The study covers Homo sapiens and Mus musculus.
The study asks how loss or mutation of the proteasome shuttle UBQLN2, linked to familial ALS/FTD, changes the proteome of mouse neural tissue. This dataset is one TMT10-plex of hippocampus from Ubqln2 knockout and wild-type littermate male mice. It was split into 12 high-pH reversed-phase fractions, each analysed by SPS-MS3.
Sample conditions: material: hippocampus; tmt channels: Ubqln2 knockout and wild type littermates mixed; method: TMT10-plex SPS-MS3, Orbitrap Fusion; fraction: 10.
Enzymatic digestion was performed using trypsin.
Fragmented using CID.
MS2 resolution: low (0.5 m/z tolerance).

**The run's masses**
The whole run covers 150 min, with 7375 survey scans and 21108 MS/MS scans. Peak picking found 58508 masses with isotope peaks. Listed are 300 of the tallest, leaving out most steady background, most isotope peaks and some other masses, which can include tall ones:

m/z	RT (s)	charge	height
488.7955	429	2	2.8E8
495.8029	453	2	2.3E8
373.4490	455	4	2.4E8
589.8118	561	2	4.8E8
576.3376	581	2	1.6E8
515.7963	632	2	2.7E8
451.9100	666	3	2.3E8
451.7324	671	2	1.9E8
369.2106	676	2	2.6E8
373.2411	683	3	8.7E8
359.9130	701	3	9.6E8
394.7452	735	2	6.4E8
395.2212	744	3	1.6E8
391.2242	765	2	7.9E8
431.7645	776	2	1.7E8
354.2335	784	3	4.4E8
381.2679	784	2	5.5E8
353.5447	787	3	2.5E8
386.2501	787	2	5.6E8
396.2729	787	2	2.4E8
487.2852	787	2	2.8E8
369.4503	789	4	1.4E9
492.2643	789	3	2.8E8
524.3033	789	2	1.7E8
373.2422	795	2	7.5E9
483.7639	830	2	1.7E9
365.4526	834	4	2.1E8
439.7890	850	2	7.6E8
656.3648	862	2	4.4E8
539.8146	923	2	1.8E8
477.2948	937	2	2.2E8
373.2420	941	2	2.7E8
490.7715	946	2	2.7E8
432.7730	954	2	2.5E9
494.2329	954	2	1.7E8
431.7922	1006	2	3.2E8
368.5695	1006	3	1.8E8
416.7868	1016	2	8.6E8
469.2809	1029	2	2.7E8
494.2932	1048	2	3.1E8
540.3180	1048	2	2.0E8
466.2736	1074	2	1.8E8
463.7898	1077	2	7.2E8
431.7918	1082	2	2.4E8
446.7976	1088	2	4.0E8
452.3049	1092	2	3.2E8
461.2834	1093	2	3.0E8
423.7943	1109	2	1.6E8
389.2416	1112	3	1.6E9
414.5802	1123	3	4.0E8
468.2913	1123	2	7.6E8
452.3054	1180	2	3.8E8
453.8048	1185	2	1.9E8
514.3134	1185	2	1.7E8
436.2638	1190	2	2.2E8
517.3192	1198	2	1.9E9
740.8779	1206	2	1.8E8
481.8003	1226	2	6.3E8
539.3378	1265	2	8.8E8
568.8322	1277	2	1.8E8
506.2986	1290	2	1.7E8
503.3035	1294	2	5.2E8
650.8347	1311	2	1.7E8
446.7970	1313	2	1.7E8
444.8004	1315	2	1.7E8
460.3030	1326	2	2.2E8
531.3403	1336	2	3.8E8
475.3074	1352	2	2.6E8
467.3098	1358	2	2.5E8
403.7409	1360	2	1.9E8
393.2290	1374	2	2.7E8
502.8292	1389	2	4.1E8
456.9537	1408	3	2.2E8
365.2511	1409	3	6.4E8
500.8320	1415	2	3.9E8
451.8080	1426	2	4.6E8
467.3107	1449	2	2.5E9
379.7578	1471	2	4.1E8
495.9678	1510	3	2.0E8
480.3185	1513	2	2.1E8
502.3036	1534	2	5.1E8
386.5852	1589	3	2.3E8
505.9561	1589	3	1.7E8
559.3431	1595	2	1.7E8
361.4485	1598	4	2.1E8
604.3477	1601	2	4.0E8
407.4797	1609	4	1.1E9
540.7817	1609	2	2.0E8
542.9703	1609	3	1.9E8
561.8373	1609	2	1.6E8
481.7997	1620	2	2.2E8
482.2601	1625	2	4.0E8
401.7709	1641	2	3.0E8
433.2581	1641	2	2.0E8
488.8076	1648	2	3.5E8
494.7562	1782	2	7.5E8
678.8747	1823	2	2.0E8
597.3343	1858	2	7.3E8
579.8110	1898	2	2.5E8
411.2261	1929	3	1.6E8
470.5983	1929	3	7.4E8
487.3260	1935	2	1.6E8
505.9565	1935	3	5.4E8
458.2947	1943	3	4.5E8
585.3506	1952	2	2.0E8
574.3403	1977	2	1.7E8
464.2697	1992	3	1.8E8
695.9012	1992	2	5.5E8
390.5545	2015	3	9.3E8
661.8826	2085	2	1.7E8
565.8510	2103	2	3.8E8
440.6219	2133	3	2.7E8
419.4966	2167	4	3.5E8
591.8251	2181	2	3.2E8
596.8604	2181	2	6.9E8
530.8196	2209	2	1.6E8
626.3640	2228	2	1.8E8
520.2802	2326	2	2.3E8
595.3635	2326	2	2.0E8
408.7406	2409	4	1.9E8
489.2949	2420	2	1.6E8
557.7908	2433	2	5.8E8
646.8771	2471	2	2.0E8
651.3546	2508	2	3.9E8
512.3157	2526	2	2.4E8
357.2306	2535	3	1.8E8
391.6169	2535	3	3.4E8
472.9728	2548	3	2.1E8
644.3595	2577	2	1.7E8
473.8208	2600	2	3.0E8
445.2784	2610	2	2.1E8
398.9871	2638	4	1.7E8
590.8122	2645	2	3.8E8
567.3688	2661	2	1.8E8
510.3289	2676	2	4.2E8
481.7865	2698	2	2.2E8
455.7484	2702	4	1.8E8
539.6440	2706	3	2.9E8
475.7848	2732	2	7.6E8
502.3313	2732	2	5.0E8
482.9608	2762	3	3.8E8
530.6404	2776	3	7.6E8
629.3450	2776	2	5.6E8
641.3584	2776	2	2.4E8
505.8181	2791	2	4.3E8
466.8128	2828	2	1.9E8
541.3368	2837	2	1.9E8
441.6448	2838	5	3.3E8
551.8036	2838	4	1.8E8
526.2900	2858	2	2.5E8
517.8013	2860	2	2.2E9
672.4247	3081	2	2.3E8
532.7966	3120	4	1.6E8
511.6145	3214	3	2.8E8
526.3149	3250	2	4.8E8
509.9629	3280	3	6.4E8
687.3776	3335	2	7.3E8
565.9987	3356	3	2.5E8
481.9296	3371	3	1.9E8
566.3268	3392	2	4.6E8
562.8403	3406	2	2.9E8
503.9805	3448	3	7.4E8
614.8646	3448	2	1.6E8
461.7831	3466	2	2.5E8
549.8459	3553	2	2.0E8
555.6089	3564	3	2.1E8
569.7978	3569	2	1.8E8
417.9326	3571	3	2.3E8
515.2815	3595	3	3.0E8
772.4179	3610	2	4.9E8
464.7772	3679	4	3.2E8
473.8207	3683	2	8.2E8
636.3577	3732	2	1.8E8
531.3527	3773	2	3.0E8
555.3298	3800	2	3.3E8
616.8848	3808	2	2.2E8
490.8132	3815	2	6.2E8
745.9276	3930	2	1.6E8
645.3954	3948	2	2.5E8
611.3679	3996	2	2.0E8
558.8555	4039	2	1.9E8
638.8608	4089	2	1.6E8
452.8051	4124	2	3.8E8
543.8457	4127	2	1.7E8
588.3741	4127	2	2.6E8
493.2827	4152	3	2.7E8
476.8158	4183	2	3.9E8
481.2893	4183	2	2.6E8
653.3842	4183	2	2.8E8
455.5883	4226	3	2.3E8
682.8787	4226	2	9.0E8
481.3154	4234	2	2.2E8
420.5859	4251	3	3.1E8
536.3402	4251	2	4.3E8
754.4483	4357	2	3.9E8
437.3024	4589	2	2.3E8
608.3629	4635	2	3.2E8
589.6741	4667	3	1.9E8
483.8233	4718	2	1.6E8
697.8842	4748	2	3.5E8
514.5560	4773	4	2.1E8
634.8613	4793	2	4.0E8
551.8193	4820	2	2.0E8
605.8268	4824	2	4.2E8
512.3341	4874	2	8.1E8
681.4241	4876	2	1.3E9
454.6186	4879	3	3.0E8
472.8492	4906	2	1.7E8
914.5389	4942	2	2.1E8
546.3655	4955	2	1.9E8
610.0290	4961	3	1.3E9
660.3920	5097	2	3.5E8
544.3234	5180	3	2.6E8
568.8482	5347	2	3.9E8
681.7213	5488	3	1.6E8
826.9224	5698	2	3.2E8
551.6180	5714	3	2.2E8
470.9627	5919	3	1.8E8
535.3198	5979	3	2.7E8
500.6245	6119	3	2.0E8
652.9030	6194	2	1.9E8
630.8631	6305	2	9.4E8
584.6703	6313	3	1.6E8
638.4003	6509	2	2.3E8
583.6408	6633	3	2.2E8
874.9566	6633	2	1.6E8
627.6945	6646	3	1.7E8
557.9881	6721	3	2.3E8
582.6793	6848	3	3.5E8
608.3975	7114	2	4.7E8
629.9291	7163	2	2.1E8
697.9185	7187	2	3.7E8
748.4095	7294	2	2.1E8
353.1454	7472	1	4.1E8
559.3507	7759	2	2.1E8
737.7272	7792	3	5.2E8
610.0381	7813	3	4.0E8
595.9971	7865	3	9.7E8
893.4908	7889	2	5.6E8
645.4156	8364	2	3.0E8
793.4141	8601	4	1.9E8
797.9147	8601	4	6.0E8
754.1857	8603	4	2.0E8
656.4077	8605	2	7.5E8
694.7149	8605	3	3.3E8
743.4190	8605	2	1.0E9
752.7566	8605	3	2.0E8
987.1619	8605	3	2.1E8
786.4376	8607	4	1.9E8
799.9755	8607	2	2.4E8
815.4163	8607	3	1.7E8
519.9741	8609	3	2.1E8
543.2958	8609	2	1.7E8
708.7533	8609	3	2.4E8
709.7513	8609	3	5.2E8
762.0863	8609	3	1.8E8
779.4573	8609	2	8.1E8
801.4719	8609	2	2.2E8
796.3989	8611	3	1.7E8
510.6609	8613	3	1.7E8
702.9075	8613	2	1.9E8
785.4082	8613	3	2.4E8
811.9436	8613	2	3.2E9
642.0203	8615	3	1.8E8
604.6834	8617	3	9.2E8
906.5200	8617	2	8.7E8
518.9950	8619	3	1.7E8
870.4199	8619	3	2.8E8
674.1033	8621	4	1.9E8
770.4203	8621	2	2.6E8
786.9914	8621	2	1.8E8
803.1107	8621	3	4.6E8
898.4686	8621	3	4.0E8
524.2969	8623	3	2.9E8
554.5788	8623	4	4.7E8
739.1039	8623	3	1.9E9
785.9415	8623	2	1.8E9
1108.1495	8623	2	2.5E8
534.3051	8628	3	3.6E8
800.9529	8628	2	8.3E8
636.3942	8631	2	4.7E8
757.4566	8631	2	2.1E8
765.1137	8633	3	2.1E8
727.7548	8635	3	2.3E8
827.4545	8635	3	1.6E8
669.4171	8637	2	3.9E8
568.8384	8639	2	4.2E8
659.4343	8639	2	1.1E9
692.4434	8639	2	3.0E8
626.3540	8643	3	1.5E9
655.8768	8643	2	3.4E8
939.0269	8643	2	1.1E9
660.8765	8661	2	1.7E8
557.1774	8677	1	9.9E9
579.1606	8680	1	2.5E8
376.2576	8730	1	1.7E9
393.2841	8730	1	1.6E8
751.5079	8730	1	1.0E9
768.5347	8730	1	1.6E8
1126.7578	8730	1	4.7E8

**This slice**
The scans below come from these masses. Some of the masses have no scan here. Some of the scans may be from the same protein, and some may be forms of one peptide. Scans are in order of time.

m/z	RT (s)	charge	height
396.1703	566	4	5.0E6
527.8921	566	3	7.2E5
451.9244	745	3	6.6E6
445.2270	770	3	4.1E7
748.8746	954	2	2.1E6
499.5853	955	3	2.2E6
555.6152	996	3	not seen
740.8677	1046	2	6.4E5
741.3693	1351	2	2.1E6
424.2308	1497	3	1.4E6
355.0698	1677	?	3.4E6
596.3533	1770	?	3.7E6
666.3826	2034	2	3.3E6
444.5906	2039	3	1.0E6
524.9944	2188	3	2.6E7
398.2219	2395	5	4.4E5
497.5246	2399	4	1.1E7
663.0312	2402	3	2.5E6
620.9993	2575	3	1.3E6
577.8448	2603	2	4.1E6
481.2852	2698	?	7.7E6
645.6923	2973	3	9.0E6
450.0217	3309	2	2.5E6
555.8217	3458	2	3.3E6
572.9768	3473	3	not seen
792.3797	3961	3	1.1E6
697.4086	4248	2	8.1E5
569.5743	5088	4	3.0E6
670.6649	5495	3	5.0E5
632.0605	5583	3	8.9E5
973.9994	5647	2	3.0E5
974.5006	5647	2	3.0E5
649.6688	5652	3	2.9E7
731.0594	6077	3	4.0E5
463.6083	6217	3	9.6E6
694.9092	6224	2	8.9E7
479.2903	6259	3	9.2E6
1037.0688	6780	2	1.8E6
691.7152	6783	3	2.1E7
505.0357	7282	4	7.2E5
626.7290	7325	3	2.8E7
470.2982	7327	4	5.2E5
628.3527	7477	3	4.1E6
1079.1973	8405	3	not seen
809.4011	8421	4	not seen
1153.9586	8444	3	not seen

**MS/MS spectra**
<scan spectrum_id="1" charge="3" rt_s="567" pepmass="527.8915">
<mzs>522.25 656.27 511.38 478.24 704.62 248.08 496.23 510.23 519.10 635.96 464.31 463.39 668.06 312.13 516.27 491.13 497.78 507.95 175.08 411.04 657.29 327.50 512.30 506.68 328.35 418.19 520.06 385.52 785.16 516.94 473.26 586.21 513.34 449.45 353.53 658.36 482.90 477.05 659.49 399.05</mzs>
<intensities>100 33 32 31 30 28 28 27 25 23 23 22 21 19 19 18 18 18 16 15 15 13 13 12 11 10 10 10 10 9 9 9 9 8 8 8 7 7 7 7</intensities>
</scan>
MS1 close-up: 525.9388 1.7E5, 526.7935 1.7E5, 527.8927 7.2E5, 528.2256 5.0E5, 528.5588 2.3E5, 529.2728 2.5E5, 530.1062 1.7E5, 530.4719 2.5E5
Best match: [TMT6plex]-C[Carbamidomethyl]SC[Carbamidomethyl]C[Carbamidomethyl]EMNVHR (0.99)
Matched peaks: 175.08 -> y1, 312.13 -> y2, 399.05 -> b4(2+), 411.04 -> y3, 473.26 -> y7(2+), 477.05 -> b2, 522.25 -> prec-H2O(3+), 586.21 -> b7(2+), 635.96 -> b8(2+), 656.27 -> y5, 657.29 -> y5+i, 704.62 -> b9(2+), 785.16 -> y6

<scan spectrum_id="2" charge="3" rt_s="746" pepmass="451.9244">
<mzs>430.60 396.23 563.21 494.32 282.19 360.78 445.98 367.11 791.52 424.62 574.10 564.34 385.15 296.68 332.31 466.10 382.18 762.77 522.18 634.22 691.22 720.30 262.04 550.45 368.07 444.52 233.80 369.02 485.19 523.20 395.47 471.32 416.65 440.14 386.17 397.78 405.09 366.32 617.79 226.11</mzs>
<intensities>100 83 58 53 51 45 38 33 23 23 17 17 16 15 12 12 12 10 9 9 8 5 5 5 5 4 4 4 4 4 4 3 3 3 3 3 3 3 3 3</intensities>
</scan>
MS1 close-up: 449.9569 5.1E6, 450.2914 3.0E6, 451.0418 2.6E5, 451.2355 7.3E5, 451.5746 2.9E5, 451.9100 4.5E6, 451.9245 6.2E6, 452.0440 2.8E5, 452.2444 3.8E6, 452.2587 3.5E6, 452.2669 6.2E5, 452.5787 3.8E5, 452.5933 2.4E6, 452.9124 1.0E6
Best match: [TMT6plex]-HPQAGAPPPPR (0.99)
Matched peaks: 282.19 -> y5(2+), 296.68 -> b3(2+), 332.31 -> b4(2+), 360.78 -> b5(2+), 367.11 -> b1, 368.07 -> b1+i, 382.18 -> y8(2+), 396.23 -> b6(2+), 466.10 -> y4, 494.32 -> y10(2+), 563.21 -> y5, 574.10 -> b3-H2O, 634.22 -> y6, 691.22 -> y7, 720.30 -> b5, 791.52 -> b6

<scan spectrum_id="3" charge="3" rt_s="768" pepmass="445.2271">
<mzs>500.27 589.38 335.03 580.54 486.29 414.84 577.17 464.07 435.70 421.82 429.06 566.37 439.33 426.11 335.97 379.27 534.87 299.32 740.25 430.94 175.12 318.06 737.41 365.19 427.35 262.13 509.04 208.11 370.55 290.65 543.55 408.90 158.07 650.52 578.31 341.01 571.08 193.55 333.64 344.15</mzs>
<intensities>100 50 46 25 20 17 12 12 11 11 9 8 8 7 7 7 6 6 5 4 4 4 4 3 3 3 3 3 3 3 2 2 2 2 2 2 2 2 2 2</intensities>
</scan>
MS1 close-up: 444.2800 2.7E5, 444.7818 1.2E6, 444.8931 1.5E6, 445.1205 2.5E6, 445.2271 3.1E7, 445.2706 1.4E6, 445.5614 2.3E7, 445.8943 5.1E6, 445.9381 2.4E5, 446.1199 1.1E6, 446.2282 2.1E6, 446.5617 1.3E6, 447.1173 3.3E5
Best match: [TMT6plex]-RGPGC[Carbamidomethyl]LEC[Carbamidomethyl]R (0.99)
Matched peaks: 175.12 -> y1, 193.55 -> b1(2+), 318.06 -> y2-NH3, 335.03 -> y2, 379.27 -> b5(2+), 435.70 -> b6(2+), 464.07 -> y3, 500.27 -> b7(2+), 577.17 -> y4, 578.31 -> y4+i, 580.54 -> b8(2+), 740.25 -> b5-NH3

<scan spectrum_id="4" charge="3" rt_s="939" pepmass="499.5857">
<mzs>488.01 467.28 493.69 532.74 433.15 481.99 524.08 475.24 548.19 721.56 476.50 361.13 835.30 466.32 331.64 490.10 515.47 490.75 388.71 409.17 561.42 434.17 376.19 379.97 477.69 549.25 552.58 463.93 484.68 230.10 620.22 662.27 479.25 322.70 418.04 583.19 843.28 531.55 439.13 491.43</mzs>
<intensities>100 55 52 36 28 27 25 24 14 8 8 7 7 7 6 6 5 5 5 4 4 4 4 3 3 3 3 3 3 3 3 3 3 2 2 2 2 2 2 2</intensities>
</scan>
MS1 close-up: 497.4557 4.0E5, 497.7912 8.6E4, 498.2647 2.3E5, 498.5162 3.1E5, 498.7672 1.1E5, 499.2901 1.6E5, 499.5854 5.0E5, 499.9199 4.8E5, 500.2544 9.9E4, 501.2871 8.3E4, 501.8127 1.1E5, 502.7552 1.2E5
Best match: [TMT6plex]-QM[Oxidation]DTNNDGK[TMT6plex] (0.99)
Matched peaks: 331.64 -> y4(2+), 361.13 -> b4(2+), 376.19 -> y1, 388.71 -> y5(2+), 433.15 -> y2, 434.17 -> y2+i, 475.24 -> b6(2+), 493.69 -> prec-H2O(3+), 524.08 -> b7-H2O(2+) or b7-NH3(2+), 532.74 -> b7(2+), 548.19 -> y3, 549.25 -> y3+i, 620.22 -> b3, 662.27 -> y4, 835.30 -> b5

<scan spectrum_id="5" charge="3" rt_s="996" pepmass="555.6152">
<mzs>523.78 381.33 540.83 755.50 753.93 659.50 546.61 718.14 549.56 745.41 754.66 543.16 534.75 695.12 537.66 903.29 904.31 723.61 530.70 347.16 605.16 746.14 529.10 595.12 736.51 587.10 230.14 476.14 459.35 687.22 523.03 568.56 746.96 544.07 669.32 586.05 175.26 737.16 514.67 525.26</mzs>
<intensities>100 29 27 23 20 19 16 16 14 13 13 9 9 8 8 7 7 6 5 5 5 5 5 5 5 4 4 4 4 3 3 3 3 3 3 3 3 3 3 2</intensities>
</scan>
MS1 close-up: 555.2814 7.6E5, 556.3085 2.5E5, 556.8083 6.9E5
Best match: unknown

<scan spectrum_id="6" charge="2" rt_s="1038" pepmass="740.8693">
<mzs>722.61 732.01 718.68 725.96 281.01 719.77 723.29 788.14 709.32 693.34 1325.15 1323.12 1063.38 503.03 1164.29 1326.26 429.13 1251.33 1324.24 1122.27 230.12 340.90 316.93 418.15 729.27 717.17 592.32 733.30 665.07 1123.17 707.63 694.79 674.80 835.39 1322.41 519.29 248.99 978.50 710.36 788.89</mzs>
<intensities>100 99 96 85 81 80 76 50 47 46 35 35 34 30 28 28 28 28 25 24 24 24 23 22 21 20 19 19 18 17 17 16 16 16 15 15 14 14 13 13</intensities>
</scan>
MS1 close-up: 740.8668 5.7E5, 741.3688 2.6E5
Best match: [TMT6plex]-STSSTPGMGSPSR (0.99)
Matched peaks: 316.93 -> b1, 340.90 -> y3-H2O, 418.15 -> b2, 429.13 -> y4-NH3, 503.03 -> y5, 592.32 -> b4, 665.07 -> a5, 693.34 -> b5, 732.01 -> prec-H2O(2+), 788.14 -> y8, 978.50 -> b8, 1063.38 -> y11, 1122.27 -> b10, 1123.17 -> b10+i, 1164.29 -> y12

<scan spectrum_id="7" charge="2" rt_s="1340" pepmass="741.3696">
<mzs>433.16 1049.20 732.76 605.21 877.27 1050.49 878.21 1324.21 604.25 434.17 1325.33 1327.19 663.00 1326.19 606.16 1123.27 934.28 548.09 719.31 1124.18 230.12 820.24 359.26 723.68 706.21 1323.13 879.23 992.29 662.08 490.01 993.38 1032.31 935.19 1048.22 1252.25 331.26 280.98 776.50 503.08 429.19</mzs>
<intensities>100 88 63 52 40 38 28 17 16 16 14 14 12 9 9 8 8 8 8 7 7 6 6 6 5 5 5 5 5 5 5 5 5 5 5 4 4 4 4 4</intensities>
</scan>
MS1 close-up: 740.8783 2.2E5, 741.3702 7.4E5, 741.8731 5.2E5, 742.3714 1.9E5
Against scan 4, the neutral mass is about 15.01 Da lighter. Shared peaks include scan 4's y2, y3 and y4. Moved by the same mass: that scan's b3 to 605.21, b5 to 820.24.
Best match: [TMT6plex]-Q[Deamidated]MDTNNDGK[TMT6plex] (0.99)
Matched peaks: 331.26 -> a1, 433.16 -> y2, 434.17 -> y2+i, 490.01 -> b2, 548.09 -> y3, 605.21 -> b3, 606.16 -> b3+i, 662.08 -> y4, 706.21 -> b4, 776.50 -> y5, 820.24 -> b5, 877.27 -> y6, 878.21 -> y6+i, 934.28 -> b6, 935.19 -> b6+i, 992.29 -> y7, 1032.31 -> b7-NH3, 1049.20 -> b7, 1123.27 -> y8, 1124.18 -> y8+i

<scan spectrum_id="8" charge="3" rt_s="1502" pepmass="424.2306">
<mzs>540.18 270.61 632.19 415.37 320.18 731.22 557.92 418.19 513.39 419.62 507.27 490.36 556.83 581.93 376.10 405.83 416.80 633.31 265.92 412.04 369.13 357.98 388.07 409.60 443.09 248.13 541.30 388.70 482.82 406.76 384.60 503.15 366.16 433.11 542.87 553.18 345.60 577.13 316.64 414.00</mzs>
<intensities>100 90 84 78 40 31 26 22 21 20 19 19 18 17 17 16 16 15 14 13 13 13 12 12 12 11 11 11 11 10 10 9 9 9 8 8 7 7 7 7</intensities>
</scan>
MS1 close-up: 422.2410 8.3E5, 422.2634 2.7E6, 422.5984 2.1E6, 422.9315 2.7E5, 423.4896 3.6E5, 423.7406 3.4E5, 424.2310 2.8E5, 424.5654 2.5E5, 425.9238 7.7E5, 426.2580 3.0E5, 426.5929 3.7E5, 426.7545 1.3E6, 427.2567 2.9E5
Best match: [TMT6plex]-TTAEVPMHR (0.90)
Matched peaks: 270.61 -> y4(2+), 316.64 -> b4(2+), 320.18 -> y5(2+), 366.16 -> b5(2+), 384.60 -> y6(2+), 405.83 -> b6-H2O(2+), 414.00 -> b2-H2O, 418.19 -> prec-H2O(3+), 443.09 -> y3, 503.15 -> b3, 540.18 -> y4, 541.30 -> y4+i, 632.19 -> b4, 633.31 -> b4+i, 731.22 -> b5

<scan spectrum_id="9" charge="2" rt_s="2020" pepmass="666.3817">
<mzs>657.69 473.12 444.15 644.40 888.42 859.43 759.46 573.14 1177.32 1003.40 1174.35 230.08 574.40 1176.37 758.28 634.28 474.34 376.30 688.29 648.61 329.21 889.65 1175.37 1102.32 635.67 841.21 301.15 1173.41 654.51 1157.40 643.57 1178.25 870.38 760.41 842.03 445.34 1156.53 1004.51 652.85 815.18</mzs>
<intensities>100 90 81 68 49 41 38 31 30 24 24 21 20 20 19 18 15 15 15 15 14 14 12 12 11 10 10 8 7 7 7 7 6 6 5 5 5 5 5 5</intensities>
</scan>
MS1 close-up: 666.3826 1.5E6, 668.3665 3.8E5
Best match: [TMT6plex]-VDEANTPK[TMT6plex] (0.99)
Matched peaks: 301.15 -> a1, 329.21 -> b1, 376.30 -> y1, 444.15 -> b2, 445.34 -> b2+i, 473.12 -> y2, 573.14 -> b3, 574.40 -> y3, 644.40 -> b4, 657.69 -> prec-H2O(2+), 688.29 -> y4, 758.28 -> b5, 759.46 -> y5, 760.41 -> y5+i, 841.21 -> b6-H2O, 842.03 -> b6-H2O+i, 859.43 -> b6, 870.38 -> y6-H2O, 888.42 -> y6, 1003.40 -> y7, 1004.51 -> y7+i

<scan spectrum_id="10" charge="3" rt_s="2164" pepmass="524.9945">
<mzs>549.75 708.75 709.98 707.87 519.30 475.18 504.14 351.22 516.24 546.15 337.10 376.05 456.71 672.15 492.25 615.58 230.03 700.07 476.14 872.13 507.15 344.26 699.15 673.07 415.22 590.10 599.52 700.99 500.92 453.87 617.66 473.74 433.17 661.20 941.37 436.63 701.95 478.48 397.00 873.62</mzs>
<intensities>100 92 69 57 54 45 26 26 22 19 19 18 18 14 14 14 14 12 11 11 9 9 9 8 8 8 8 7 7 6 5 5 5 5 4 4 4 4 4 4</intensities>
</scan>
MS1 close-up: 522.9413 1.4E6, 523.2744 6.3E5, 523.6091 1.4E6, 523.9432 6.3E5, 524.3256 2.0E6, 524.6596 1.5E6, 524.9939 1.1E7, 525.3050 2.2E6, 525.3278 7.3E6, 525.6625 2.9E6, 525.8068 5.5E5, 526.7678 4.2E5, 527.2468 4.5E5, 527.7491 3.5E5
Best match: [TMT6plex]-NK[TMT6plex]PNADVK[TMT6plex] (0.99)
Matched peaks: 344.26 -> b1, 351.22 -> b2(2+), 376.05 -> y1, 436.63 -> y6(2+), 456.71 -> b4(2+), 475.18 -> y2, 476.14 -> y2+i, 492.25 -> b5(2+), 549.75 -> b6(2+), 599.52 -> b7(2+), 615.58 -> y7(2+), 661.20 -> y4, 872.13 -> y6

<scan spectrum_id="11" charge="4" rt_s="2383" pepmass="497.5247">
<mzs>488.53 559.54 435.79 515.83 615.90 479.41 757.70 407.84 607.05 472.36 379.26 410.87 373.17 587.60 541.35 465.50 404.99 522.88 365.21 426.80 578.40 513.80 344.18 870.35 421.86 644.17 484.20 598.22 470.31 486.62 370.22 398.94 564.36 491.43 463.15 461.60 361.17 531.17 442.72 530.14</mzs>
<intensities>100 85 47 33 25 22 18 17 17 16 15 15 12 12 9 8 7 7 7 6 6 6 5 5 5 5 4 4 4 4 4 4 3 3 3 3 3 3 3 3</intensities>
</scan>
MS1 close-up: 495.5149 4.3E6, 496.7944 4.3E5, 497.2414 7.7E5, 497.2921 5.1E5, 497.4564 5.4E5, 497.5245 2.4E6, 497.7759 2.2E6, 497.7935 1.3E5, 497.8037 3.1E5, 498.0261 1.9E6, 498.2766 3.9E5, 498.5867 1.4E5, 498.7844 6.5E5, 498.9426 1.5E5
Best match: SSRPDTLLSSEQRPGK[TMT6plex] (0.99)
Matched peaks: 379.26 -> b7(2+), 407.84 -> y5(2+), 435.79 -> b8(2+), 472.36 -> y6(2+), 479.41 -> b9(2+), 515.83 -> y7(2+), 522.88 -> b10(2+), 559.54 -> y8(2+), 587.60 -> b11(2+), 607.05 -> y9-H2O(2+), 615.90 -> y9(2+), 644.17 -> b6, 870.35 -> b8

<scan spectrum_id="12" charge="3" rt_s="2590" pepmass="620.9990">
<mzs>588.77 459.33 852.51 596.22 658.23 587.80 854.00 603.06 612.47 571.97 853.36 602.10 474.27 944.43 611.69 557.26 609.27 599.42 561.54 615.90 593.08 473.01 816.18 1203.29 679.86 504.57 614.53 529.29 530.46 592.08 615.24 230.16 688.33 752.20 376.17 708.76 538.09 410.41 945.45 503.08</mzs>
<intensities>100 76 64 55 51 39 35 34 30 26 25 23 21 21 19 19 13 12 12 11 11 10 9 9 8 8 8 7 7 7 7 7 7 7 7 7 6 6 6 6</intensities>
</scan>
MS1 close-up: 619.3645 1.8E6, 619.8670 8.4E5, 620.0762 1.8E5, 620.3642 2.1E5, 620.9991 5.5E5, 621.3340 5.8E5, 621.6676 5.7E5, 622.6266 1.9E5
Best match: [TMT6plex]-GMMRPN[Deamidated]ASQPGGAK[TMT6plex] (0.95)
Matched peaks: 376.17 -> y1, 459.33 -> b6(2+), 473.01 -> y8(2+), 529.29 -> b8-H2O(2+), 538.09 -> b8(2+), 561.54 -> y4, 593.08 -> b9-H2O(2+), 602.10 -> b9(2+), 615.24 -> prec-H2O(3+), 658.23 -> y5, 688.33 -> b4-NH3, 944.43 -> y8, 945.45 -> y8+i, 1203.29 -> b9

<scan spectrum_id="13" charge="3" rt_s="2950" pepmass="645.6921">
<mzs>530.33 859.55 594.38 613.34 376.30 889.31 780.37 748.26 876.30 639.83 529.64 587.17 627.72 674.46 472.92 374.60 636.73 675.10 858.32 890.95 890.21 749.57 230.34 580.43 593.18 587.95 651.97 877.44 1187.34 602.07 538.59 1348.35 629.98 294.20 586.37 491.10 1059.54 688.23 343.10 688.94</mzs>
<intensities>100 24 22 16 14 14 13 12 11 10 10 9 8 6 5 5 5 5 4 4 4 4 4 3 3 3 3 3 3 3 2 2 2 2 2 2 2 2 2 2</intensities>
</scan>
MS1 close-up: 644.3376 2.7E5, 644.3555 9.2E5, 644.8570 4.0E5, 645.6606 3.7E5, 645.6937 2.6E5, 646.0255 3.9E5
Best match: [TMT6plex]-K[TMT6plex]PPYDQPC[Carbamidomethyl]DK[TMT6plex] (0.99)
Matched peaks: 294.20 -> b1(2+), 374.60 -> y4(2+), 376.30 -> y1, 472.92 -> b4(2+), 491.10 -> y2, 530.33 -> b5(2+), 587.17 -> b1, 594.38 -> b6(2+), 639.83 -> prec-H2O(3+), 675.10 -> y9(2+), 748.26 -> y4, 780.37 -> b9(2+), 858.32 -> y5-H2O, 876.30 -> y5, 877.44 -> y5+i, 1059.54 -> b5, 1348.35 -> y9

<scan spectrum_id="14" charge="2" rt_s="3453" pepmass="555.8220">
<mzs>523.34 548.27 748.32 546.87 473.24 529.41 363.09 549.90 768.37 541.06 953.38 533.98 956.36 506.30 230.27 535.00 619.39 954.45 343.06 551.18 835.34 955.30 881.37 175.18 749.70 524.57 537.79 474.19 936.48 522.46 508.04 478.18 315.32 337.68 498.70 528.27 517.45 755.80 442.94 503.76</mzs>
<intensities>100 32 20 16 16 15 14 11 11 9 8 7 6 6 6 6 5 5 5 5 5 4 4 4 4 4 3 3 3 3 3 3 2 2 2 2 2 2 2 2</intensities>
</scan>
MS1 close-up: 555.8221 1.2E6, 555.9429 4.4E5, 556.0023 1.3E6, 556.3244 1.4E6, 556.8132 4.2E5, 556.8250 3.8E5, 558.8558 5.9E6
Best match: [TMT6plex]-LYLESTR (0.99)
Matched peaks: 175.18 -> y1, 315.32 -> a1, 343.06 -> b1, 363.09 -> y3, 478.18 -> a2, 506.30 -> b2, 546.87 -> prec-H2O(2+), 619.39 -> b3, 748.32 -> b4, 768.37 -> y6, 835.34 -> b5, 936.48 -> b6

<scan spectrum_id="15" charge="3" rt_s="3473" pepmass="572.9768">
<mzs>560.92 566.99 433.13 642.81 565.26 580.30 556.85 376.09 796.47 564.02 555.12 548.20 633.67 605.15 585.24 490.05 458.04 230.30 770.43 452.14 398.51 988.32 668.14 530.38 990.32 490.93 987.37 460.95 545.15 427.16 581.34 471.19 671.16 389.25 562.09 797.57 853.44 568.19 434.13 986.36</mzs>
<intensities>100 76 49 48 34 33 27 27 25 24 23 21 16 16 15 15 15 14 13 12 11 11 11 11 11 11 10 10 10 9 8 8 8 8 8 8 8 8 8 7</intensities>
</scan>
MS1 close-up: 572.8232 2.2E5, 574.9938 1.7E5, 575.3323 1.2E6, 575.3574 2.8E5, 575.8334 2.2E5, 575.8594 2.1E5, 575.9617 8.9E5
Best match: [TMT6plex]-VEPLQGSGDGN[Deamidated]GK[TMT6plex] (0.99)
Matched peaks: 376.09 -> y1, 389.25 -> y6(2+), 427.16 -> b6(2+), 433.13 -> y2, 434.13 -> y2+i, 452.14 -> y8-H2O(2+), 458.04 -> b2, 460.95 -> y8(2+), 471.19 -> b7(2+), 548.20 -> y3, 555.12 -> b3, 556.85 -> b9(2+), 566.99 -> prec-H2O(3+), 585.24 -> b10(2+), 605.15 -> y4, 633.67 -> b11-H2O(2+), 642.81 -> b11(2+), 668.14 -> b4, 671.16 -> b12(2+), 853.44 -> b6

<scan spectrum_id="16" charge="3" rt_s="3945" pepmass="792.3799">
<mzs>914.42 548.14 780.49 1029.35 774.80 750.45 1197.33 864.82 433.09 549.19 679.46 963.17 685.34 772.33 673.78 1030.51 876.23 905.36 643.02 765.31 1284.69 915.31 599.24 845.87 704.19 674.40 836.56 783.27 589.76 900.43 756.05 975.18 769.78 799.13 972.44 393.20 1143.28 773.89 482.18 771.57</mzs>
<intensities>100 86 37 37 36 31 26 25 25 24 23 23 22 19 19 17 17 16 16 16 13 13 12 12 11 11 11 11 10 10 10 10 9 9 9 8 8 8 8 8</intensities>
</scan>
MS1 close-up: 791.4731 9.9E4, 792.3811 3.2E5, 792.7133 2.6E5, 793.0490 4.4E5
Best match: [TMT6plex]-YYESPC[Carbamidomethyl]PASQSGDGVDGK[TMT6plex] (0.99)
Matched peaks: 393.20 -> b1, 433.09 -> y2, 482.18 -> y8(2+), 548.14 -> y3, 549.19 -> y3+i, 589.76 -> y10(2+), 643.02 -> b9(2+), 673.78 -> y12(2+), 685.34 -> b3, 704.19 -> y5, 750.45 -> b11(2+), 769.78 -> b12-H2O(2+), 772.33 -> b4, 836.56 -> b13(2+) or y15-H2O(2+), 845.87 -> y15(2+), 864.82 -> b14(2+), 876.23 -> y7, 905.36 -> b15-H2O(2+), 914.42 -> b15(2+), 963.17 -> y8, 1029.35 -> b6, 1030.51 -> b6+i, 1197.33 -> b8

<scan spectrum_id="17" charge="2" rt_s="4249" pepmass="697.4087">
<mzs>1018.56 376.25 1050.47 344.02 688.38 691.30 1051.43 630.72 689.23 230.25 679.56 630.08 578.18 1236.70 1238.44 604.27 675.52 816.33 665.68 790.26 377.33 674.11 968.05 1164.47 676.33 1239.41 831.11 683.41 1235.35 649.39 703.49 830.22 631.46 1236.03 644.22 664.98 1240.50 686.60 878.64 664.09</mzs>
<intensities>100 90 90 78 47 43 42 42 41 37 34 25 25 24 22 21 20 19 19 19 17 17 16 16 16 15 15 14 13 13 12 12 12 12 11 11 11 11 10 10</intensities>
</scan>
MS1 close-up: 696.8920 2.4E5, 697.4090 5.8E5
Best match: [TMT6plex]-NPYVLSDK[TMT6plex] (0.95)
Matched peaks: 344.02 -> b1, 376.25 -> y1, 377.33 -> y1+i, 578.18 -> y3, 604.27 -> b3, 688.38 -> prec-H2O(2+), 691.30 -> y4, 703.49 -> b4, 790.26 -> y5, 816.33 -> b5, 1018.56 -> b7, 1050.47 -> y7, 1051.43 -> y7+i

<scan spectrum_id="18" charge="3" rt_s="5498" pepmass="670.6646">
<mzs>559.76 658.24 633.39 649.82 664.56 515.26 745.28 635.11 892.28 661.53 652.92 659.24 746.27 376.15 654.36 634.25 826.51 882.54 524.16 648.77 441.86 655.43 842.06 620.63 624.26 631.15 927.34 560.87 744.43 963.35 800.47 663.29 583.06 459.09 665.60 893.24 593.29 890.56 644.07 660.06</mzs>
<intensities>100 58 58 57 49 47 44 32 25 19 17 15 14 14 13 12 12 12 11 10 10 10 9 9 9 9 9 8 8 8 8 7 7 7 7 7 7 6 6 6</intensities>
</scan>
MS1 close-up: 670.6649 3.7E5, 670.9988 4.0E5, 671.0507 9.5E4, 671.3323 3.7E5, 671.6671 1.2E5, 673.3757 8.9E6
Best match: [TMT6plex]-SQDAPATFAFSPEEQR (0.90)
Matched peaks: 515.26 -> b8-H2O(2+), 524.16 -> b8(2+), 559.76 -> b9(2+), 624.26 -> b10-H2O(2+), 631.15 -> b4, 633.39 -> b10(2+), 658.24 -> y5, 659.24 -> y5+i, 664.56 -> prec-H2O(3+), 745.28 -> y6, 746.27 -> y6+i, 882.54 -> b7-H2O, 892.28 -> y7, 893.24 -> y7+i, 963.35 -> y8

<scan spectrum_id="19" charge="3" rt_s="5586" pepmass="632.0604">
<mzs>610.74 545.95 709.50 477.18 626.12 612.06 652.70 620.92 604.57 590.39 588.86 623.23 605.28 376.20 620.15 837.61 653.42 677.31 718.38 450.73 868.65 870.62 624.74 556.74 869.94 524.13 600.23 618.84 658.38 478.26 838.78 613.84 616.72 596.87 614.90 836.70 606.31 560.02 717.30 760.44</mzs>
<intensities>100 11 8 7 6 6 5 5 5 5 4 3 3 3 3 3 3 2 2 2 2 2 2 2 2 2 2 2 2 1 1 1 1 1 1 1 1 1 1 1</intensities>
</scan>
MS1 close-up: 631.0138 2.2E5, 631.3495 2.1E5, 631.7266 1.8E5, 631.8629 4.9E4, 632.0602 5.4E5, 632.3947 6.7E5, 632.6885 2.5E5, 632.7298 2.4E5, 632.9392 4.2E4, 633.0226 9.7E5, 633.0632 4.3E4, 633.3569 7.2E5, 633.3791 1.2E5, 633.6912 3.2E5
Best match: [TMT6plex]-K[TMT6plex]VTLM[Oxidation]EQLTK[TMT6plex] (0.99)
Matched peaks: 376.20 -> y1, 450.73 -> b4(2+), 477.18 -> y2, 478.26 -> y2+i, 588.86 -> b6(2+), 590.39 -> y3, 709.50 -> b8(2+), 718.38 -> y4

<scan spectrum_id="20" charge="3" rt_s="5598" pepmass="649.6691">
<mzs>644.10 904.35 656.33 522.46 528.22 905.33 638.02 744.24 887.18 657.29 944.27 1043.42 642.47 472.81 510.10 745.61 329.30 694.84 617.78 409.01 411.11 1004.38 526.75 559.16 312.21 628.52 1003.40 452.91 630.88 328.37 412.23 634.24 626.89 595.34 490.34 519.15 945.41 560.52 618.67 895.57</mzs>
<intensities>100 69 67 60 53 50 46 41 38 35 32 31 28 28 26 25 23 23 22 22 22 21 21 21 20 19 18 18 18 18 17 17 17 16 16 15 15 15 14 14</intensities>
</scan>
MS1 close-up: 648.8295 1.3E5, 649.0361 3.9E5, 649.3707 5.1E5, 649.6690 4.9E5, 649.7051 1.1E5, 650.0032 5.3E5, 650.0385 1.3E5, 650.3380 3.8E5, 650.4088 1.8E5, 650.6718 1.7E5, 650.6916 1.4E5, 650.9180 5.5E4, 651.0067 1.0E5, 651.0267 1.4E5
Best match: [TMT6plex]-QGLQC[Carbamidomethyl]QVC[Carbamidomethyl]SFVVHR (0.99)
Matched peaks: 312.21 -> y2, 329.30 -> y5(2+) or y8-H2O(3+), 411.11 -> y3, 452.91 -> y7(2+), 472.81 -> b6(2+), 510.10 -> y4, 522.46 -> b7(2+), 528.22 -> b3, 656.33 -> b4, 657.29 -> y5, 744.24 -> y6, 887.18 -> b13(2+), 904.35 -> y7, 905.33 -> y7+i, 944.27 -> b6, 945.41 -> b6+i, 1003.40 -> y8, 1043.42 -> b7

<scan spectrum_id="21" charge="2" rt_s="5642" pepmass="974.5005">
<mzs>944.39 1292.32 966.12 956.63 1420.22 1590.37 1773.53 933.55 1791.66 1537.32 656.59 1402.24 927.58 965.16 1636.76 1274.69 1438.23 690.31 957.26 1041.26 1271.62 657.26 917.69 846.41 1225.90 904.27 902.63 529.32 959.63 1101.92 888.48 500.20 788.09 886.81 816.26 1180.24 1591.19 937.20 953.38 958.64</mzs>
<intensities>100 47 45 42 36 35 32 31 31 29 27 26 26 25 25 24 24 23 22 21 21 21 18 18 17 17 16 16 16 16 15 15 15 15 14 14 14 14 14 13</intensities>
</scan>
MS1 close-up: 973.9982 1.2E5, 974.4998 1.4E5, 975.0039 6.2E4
Best match: [TMT6plex]-QGLQC[Carbamidomethyl]QVC[Carbamidomethyl]SFVVHR picked at isotope +1 (0.70)
Matched peaks: 500.20 -> a3, 657.26 -> y5, 816.26 -> b5, 904.27 -> y7, 927.58 -> b6-NH3, 944.39 -> b6, 965.16 -> prec-H2O(2+)

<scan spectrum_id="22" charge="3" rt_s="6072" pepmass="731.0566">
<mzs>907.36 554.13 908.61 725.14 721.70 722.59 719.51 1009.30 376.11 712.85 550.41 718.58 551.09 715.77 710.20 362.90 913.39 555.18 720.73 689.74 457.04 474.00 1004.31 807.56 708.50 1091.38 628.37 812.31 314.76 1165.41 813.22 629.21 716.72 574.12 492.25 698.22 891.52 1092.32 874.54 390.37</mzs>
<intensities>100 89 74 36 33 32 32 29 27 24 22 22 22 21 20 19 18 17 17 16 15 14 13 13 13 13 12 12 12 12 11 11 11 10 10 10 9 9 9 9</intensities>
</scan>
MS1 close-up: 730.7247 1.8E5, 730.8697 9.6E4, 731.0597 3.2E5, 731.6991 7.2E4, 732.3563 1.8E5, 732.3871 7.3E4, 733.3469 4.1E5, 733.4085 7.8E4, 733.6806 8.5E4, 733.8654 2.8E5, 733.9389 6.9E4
Best match: [TMT6plex]-VYWETGAQITSPHDK[TMT6plex] picked at isotope +1 (0.75); or [TMT6plex]-VYWETGAQ[Deamidated]ITSPHDK[TMT6plex] (0.10)
Either deamidation, or the instrument picked a heavier isotope.
Matched peaks, assuming the first: 314.76 -> y3(2+), 376.11 -> y1, 492.25 -> b2, 628.37 -> y3, 689.74 -> b10(2+), 812.31 -> y5, 913.39 -> y6

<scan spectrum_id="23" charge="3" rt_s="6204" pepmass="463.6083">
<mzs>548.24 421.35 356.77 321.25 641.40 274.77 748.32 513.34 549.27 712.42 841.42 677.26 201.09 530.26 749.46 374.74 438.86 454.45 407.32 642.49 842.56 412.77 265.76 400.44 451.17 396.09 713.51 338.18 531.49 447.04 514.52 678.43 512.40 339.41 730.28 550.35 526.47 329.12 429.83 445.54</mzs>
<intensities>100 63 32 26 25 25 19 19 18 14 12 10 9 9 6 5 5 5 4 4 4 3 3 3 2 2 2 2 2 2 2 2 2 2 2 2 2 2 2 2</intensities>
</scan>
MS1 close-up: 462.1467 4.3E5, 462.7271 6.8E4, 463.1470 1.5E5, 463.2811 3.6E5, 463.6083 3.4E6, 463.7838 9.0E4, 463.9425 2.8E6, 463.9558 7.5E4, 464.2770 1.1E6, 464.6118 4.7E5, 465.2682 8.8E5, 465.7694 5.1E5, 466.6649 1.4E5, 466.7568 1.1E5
Best match: [TMT6plex]-LGIQAEPLYR (0.99)
Matched peaks: 274.77 -> y4(2+), 321.25 -> b4(2+), 338.18 -> y2, 356.77 -> b5(2+), 374.74 -> y6(2+), 421.35 -> b6(2+), 438.86 -> y7(2+), 451.17 -> y3, 513.34 -> b3, 514.52 -> b3+i, 530.26 -> y4-H2O, 548.24 -> y4, 549.27 -> y4+i, 641.40 -> b4, 642.49 -> b4+i, 677.26 -> y5, 678.43 -> y5+i, 712.42 -> b5, 713.51 -> b5+i, 748.32 -> y6, 749.46 -> y6+i, 841.42 -> b6, 842.56 -> b6+i

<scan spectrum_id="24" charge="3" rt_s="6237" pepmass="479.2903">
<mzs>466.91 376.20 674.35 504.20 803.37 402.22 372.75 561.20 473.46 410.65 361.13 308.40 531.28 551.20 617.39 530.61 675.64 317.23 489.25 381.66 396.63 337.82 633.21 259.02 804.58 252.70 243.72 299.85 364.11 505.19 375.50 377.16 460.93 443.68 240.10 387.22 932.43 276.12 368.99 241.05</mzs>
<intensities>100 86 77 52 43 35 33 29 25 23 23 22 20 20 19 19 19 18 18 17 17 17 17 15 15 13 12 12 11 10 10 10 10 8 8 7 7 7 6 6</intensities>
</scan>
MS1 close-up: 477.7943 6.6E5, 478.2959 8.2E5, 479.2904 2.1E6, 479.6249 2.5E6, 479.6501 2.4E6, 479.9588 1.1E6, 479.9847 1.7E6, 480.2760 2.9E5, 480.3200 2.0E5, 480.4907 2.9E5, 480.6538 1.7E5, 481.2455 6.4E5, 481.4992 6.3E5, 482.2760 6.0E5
Best match: unassigned

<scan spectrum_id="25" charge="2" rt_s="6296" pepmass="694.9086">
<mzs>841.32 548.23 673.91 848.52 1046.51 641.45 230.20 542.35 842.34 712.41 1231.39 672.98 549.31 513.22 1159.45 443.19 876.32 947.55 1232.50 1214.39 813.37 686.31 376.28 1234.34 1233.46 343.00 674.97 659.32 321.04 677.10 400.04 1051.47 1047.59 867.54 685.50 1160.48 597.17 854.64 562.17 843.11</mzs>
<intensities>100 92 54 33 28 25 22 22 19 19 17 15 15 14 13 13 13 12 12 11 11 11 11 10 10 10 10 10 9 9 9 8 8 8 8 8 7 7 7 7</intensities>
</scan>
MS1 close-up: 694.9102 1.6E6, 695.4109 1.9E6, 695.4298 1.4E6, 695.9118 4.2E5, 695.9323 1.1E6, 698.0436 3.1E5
The same neutral mass as scan 23, in a different charge state, but 2 min later. Shared peaks include that scan's b3, b4, b5, b6, y4 and y5.
Best match: [TMT6plex]-LGIQAEPLYR (0.99)
Matched peaks: 321.04 -> y2-NH3, 343.00 -> b1, 400.04 -> b2, 513.22 -> b3, 548.23 -> y4, 549.31 -> y4+i, 641.45 -> b4, 659.32 -> y5-H2O, 677.10 -> y5, 712.41 -> b5, 813.37 -> a6, 841.32 -> b6, 842.34 -> b6+i, 876.32 -> y7, 1046.51 -> y9, 1047.59 -> y9+i, 1051.47 -> b8, 1214.39 -> b9

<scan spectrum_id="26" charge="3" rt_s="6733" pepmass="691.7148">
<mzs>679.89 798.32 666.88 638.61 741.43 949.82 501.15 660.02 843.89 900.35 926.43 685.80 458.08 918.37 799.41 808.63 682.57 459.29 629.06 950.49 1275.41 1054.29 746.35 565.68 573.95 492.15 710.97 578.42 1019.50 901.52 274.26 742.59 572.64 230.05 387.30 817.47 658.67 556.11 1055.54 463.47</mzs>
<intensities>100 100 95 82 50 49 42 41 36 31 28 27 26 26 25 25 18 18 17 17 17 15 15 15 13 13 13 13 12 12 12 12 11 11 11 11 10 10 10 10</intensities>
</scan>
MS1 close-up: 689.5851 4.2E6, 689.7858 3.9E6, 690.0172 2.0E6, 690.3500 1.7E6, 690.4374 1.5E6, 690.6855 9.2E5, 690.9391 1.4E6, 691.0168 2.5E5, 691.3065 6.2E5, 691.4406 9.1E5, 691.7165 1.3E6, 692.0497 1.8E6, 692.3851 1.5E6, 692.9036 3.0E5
Best match: [TMT6plex]-FQLQATTQQGPGEAIVR (0.99)
Matched peaks: 274.26 -> y2, 387.30 -> y3, 458.08 -> y4, 463.47 -> y9(2+), 578.42 -> y11(2+), 629.06 -> y12(2+) or b9-H2O(2+), 638.61 -> b9(2+), 666.88 -> b10(2+), 685.80 -> prec-H2O(3+), 741.43 -> y7, 742.59 -> y7+i, 746.35 -> b4, 798.32 -> y8, 799.41 -> y8+i, 808.63 -> b13(2+), 817.47 -> b5, 843.89 -> b14(2+), 900.35 -> b15(2+), 918.37 -> b6, 926.43 -> y9, 949.82 -> b16(2+), 1019.50 -> b7, 1054.29 -> y10, 1275.41 -> b9

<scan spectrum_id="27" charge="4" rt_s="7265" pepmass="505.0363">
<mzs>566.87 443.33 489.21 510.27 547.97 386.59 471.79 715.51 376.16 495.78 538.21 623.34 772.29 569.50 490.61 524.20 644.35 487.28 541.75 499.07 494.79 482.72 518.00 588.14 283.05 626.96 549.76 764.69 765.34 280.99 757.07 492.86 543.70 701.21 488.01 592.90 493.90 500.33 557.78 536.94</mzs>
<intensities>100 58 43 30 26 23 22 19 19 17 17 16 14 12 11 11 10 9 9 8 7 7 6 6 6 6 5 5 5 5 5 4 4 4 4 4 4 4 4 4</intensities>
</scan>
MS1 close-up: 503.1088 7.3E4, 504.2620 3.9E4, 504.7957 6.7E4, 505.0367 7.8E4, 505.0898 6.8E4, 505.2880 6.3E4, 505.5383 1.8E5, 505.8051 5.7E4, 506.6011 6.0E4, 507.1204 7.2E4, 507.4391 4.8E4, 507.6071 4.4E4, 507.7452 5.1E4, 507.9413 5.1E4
Best match: [TMT6plex]-ASAELALGENN[Deamidated]EVLK[TMT6plex] (0.55); or [TMT6plex]-ASAELALGEN[Deamidated]NEVLK[TMT6plex] (0.35)
The doubt is over which residue is modified.
Matched peaks, assuming the first: 376.16 -> y1, 386.59 -> b6(2+), 443.33 -> b7(2+), 471.79 -> b8(2+), 489.21 -> y2, 538.21 -> y7(2+), 566.87 -> y8(2+), 588.14 -> b4, 623.34 -> y9(2+), 701.21 -> b5, 715.51 -> y11(2+) or b12(2+), 772.29 -> b6

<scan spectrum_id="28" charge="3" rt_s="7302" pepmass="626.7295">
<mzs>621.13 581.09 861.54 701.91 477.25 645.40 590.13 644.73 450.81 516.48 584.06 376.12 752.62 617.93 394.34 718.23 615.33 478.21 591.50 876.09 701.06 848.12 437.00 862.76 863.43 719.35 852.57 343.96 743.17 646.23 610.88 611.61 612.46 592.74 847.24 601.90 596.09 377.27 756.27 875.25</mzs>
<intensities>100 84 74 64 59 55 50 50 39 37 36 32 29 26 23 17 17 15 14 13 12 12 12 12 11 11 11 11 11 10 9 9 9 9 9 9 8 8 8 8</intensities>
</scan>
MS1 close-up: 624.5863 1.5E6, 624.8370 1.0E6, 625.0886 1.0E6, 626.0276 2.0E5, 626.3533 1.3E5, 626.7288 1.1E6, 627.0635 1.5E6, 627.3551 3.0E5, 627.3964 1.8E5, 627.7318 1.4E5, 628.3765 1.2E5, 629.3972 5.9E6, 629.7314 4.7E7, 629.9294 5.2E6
Relative to scan 19, this peptide measures about 15.99 Da lighter. The peaks in common include that scan's b4(2+), y1, y2, y3 and y4. Moved by the same mass, divided by the ion's charge: that scan's b6(2+) to 581.09, b8(2+) to 701.91.
Best match: [TMT6plex]-K[TMT6plex]VTLMEQLTK[TMT6plex] (0.99)
Matched peaks: 376.12 -> y1, 377.27 -> y1+i, 394.34 -> b3(2+), 450.81 -> b4(2+), 477.25 -> y2, 478.21 -> y2+i, 516.48 -> b5(2+), 581.09 -> b6(2+), 590.13 -> y3, 644.73 -> b7(2+), 701.91 -> b8(2+), 718.23 -> y4, 847.24 -> y5

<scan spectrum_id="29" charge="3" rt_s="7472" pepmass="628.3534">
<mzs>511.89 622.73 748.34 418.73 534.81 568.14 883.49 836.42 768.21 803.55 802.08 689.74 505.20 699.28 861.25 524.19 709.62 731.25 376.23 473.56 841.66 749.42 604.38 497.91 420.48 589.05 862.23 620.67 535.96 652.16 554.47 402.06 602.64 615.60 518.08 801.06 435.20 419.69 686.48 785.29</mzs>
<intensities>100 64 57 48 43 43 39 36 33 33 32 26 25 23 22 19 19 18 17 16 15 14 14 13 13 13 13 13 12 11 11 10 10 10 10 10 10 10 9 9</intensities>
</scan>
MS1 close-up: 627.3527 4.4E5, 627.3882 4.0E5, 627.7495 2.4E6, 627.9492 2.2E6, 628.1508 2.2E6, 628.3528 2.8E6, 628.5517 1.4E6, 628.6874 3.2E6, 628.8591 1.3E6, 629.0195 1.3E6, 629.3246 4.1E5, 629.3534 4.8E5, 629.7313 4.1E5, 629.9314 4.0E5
Best match: [TMT6plex]-QEVLHWLNEEK[TMT6plex] (0.98)
Matched peaks: 376.23 -> y1, 418.73 -> b5(2+), 505.20 -> y2, 511.89 -> b6(2+), 524.19 -> y6(2+), 568.14 -> b7(2+), 689.74 -> b9(2+) or y9-H2O(2+), 699.28 -> b4 or y9(2+), 748.34 -> y4, 749.42 -> y4+i, 836.42 -> b5

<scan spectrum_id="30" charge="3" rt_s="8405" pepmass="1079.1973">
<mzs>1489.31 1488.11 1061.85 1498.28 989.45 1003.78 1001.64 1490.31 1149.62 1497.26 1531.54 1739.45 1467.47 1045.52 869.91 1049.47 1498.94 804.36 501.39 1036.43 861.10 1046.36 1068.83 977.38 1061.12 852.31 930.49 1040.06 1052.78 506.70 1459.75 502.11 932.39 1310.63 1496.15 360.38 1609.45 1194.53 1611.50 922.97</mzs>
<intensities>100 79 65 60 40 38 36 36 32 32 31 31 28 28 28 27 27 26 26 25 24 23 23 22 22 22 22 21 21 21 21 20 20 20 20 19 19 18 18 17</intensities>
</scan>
Best match: [TMT6plex]-SAINSPMAPALVDIHPEDTQLEENEER picked at isotope +1 (0.40)
Matched peaks: 360.38 -> a2, 501.39 -> b3, 804.36 -> y13-H2O(2+), 861.10 -> y14-H2O(2+), 869.91 -> y14(2+), 922.97 -> b16(2+), 930.49 -> b7, 977.38 -> y16(2+), 1001.64 -> b8, 1068.83 -> y18(2+), 1310.63 -> y23(2+), 1459.75 -> y26(2+)

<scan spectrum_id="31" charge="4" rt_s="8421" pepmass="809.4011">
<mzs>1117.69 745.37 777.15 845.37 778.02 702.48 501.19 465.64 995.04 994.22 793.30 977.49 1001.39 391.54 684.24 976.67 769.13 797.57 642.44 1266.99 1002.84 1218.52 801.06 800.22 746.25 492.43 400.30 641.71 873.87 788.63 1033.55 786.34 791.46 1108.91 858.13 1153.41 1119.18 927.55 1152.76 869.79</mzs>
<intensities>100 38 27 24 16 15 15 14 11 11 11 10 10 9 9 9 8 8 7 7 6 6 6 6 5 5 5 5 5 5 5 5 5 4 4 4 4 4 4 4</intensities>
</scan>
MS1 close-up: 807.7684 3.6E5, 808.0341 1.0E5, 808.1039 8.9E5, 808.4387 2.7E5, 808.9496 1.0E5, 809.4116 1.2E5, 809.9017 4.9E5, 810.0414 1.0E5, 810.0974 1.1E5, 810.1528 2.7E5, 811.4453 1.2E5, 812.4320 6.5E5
Best match: [TMT6plex]-SAINSPMAPALVDIHPEDTQLEENEER (0.90)
Matched peaks: 465.64 -> b7(2+), 501.19 -> b3, 684.24 -> b5-H2O, 702.48 -> b5, 745.37 -> y19(3+), 769.13 -> y20(3+), 845.37 -> y22(3+), 869.79 -> y14(2+), 873.87 -> b15(2+), 927.55 -> y15(2+), 976.67 -> y16(2+), 1001.39 -> b8, 1033.55 -> y17(2+), 1117.69 -> y19(2+), 1218.52 -> y21(2+), 1266.99 -> y22(2+)

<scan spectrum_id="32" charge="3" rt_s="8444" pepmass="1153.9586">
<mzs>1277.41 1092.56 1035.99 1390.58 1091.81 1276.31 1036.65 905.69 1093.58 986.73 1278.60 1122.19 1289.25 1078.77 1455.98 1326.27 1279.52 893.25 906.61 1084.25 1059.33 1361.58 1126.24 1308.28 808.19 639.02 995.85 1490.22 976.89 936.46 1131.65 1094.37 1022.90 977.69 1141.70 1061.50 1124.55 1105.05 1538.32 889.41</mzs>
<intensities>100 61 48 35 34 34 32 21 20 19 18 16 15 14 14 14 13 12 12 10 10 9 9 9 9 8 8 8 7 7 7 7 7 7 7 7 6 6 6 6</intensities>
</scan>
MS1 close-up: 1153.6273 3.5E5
Best match: [TMT6plex]-ETVK[TMT6plex]PVEVEEGESVVLPC[Carbamidomethyl]NPPPSAAPLR picked at isotope +1 (0.65); or [TMT6plex]-ETVK[TMT6plex]PVEVEEGESVVLPC[Carbamidomethyl]N[Deamidated]PPPSAAPLR (0.15)
Either deamidation, or the instrument picked a heavier isotope.
Matched peaks, assuming the first: 639.02 -> y12(2+), 808.19 -> y8, 893.25 -> y17-H2O(2+) or b12(2+), 936.46 -> b13(2+), 976.89 -> b14-H2O(2+), 995.85 -> y19(2+), 1035.99 -> b15(2+), 1092.56 -> b16(2+), 1131.65 -> b17-H2O(2+), 1276.31 -> y12, 1277.41 -> b19(2+), 1326.27 -> b20(2+)

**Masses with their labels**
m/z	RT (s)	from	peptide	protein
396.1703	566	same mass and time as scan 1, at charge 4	[TMT6plex]-C[Carbamidomethyl]SC[Carbamidomethyl]C[Carbamidomethyl]EMNVHR	Prkcg
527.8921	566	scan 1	[TMT6plex]-C[Carbamidomethyl]SC[Carbamidomethyl]C[Carbamidomethyl]EMNVHR	Prkcg
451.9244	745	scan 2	[TMT6plex]-HPQAGAPPPPR	Vps37b
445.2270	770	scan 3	[TMT6plex]-RGPGC[Carbamidomethyl]LEC[Carbamidomethyl]R	Iqsec2
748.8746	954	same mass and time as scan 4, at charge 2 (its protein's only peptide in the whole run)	[TMT6plex]-QM[Oxidation]DTNNDGK[TMT6plex]	Hpcal1 (or a close relative) (rests on one peptide)
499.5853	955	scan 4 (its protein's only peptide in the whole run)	[TMT6plex]-QM[Oxidation]DTNNDGK[TMT6plex]	Hpcal1 (or a close relative) (rests on one peptide)
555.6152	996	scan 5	unlabelled	-
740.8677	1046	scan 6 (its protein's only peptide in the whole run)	[TMT6plex]-STSSTPGMGSPSR	Ppfibp1 (rests on one peptide)
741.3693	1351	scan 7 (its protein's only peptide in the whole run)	[TMT6plex]-Q[Deamidated]MDTNNDGK[TMT6plex]	Hpcal1 (or a close relative) (rests on one peptide)
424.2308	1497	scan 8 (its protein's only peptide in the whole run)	[TMT6plex]-TTAEVPMHR	Pja1 (rests on one peptide)
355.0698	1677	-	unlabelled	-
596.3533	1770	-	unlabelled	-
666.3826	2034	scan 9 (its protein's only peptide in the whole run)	[TMT6plex]-VDEANTPK[TMT6plex]	Ksr2 (rests on one peptide)
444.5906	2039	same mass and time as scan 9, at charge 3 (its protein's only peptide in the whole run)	[TMT6plex]-VDEANTPK[TMT6plex]	Ksr2 (rests on one peptide)
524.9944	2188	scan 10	[TMT6plex]-NK[TMT6plex]PNADVK[TMT6plex]	Pgm2l1
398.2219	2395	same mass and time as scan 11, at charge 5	SSRPDTLLSSEQRPGK[TMT6plex]	Map1a
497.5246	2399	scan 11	SSRPDTLLSSEQRPGK[TMT6plex]	Map1a
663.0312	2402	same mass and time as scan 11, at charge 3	SSRPDTLLSSEQRPGK[TMT6plex]	Map1a
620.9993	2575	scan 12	[TMT6plex]-GMMRPN[Deamidated]ASQPGGAK[TMT6plex]	Iqsec2
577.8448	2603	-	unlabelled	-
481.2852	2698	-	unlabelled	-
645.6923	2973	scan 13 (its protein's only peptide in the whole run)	[TMT6plex]-K[TMT6plex]PPYDQPC[Carbamidomethyl]DK[TMT6plex]	Mpp3 (rests on one peptide)
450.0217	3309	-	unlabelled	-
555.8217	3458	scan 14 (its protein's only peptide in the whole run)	[TMT6plex]-LYLESTR	Ttll1 (rests on one peptide)
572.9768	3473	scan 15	[TMT6plex]-VEPLQGSGDGN[Deamidated]GK[TMT6plex]	Ppp6r2
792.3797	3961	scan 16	[TMT6plex]-YYESPC[Carbamidomethyl]PASQSGDGVDGK[TMT6plex]	Il33
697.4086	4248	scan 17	[TMT6plex]-NPYVLSDK[TMT6plex]	Lnpep
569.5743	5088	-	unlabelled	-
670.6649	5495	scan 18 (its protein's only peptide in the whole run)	[TMT6plex]-SQDAPATFAFSPEEQR	Cemip2 (rests on one peptide)
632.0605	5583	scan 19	[TMT6plex]-K[TMT6plex]VTLM[Oxidation]EQLTK[TMT6plex]	Pgm2l1
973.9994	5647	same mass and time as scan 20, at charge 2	[TMT6plex]-QGLQC[Carbamidomethyl]QVC[Carbamidomethyl]SFVVHR	Prkcg
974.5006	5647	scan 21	[TMT6plex]-QGLQC[Carbamidomethyl]QVC[Carbamidomethyl]SFVVHR picked at isotope +1 (uncertain)	Prkcg, if the peptide is right
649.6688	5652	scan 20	[TMT6plex]-QGLQC[Carbamidomethyl]QVC[Carbamidomethyl]SFVVHR	Prkcg
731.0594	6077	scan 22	[TMT6plex]-VYWETGAQITSPHDK[TMT6plex] picked at isotope +1 (uncertain)	Pgm2l1
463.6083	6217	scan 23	[TMT6plex]-LGIQAEPLYR	Map1a
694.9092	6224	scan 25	[TMT6plex]-LGIQAEPLYR	Map1a
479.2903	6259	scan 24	unlabelled	-
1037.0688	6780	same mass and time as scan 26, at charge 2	[TMT6plex]-FQLQATTQQGPGEAIVR	L1cam
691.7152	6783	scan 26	[TMT6plex]-FQLQATTQQGPGEAIVR	L1cam
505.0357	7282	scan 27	[TMT6plex]-ASAELALGENN[Deamidated]EVLK[TMT6plex] (site uncertain)	Got2
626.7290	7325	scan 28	[TMT6plex]-K[TMT6plex]VTLMEQLTK[TMT6plex]	Pgm2l1
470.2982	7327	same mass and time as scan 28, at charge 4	[TMT6plex]-K[TMT6plex]VTLMEQLTK[TMT6plex]	Pgm2l1
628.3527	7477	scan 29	[TMT6plex]-QEVLHWLNEEK[TMT6plex]	Ppp6r2
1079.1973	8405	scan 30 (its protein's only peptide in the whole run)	[TMT6plex]-SAINSPMAPALVDIHPEDTQLEENEER picked at isotope +1 (only a guess)	Parvb, if the peptide is right (rests on one peptide)
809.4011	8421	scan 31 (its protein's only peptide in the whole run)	[TMT6plex]-SAINSPMAPALVDIHPEDTQLEENEER	Parvb (rests on one peptide)
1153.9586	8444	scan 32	[TMT6plex]-ETVK[TMT6plex]PVEVEEGESVVLPC[Carbamidomethyl]NPPPSAAPLR picked at isotope +1 (uncertain)	L1cam, if the peptide is right

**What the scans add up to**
- Scans 1 and 20: 2 peptides of Protein kinase C gamma type (Prkcg, P63318). These scans cover residues 62-75 and 131-140 of its 697 residues. Scan 21 may belong here too.
- Scans 3 and 12: 2 peptides of IQ motif and SEC7 domain-containing protein 2 (Iqsec2, Q5DU25). These scans cover residues 564-572 and 1090-1103 of its 1478 residues.
- Scans 10, 19, 22 and 28: 3 peptides of Glucose 1,6-bisphosphate synthase (Pgm2l1, Q8CAA7). These scans cover residues 186-200, 372-379 and 467-476 of its 621 residues.
- Scans 11, 23 and 25: 2 peptides of Microtubule-associated protein 1A (Map1a, Q9QYR6). These scans cover residues 169-178 and 2378-2393 of its 2776 residues.
- Scans 15 and 29: 2 peptides of Serine/threonine-protein phosphatase 6 regulatory subunit 2 (Ppp6r2, Q8R3Q2). These scans cover residues 180-190 and 417-429 of its 923 residues.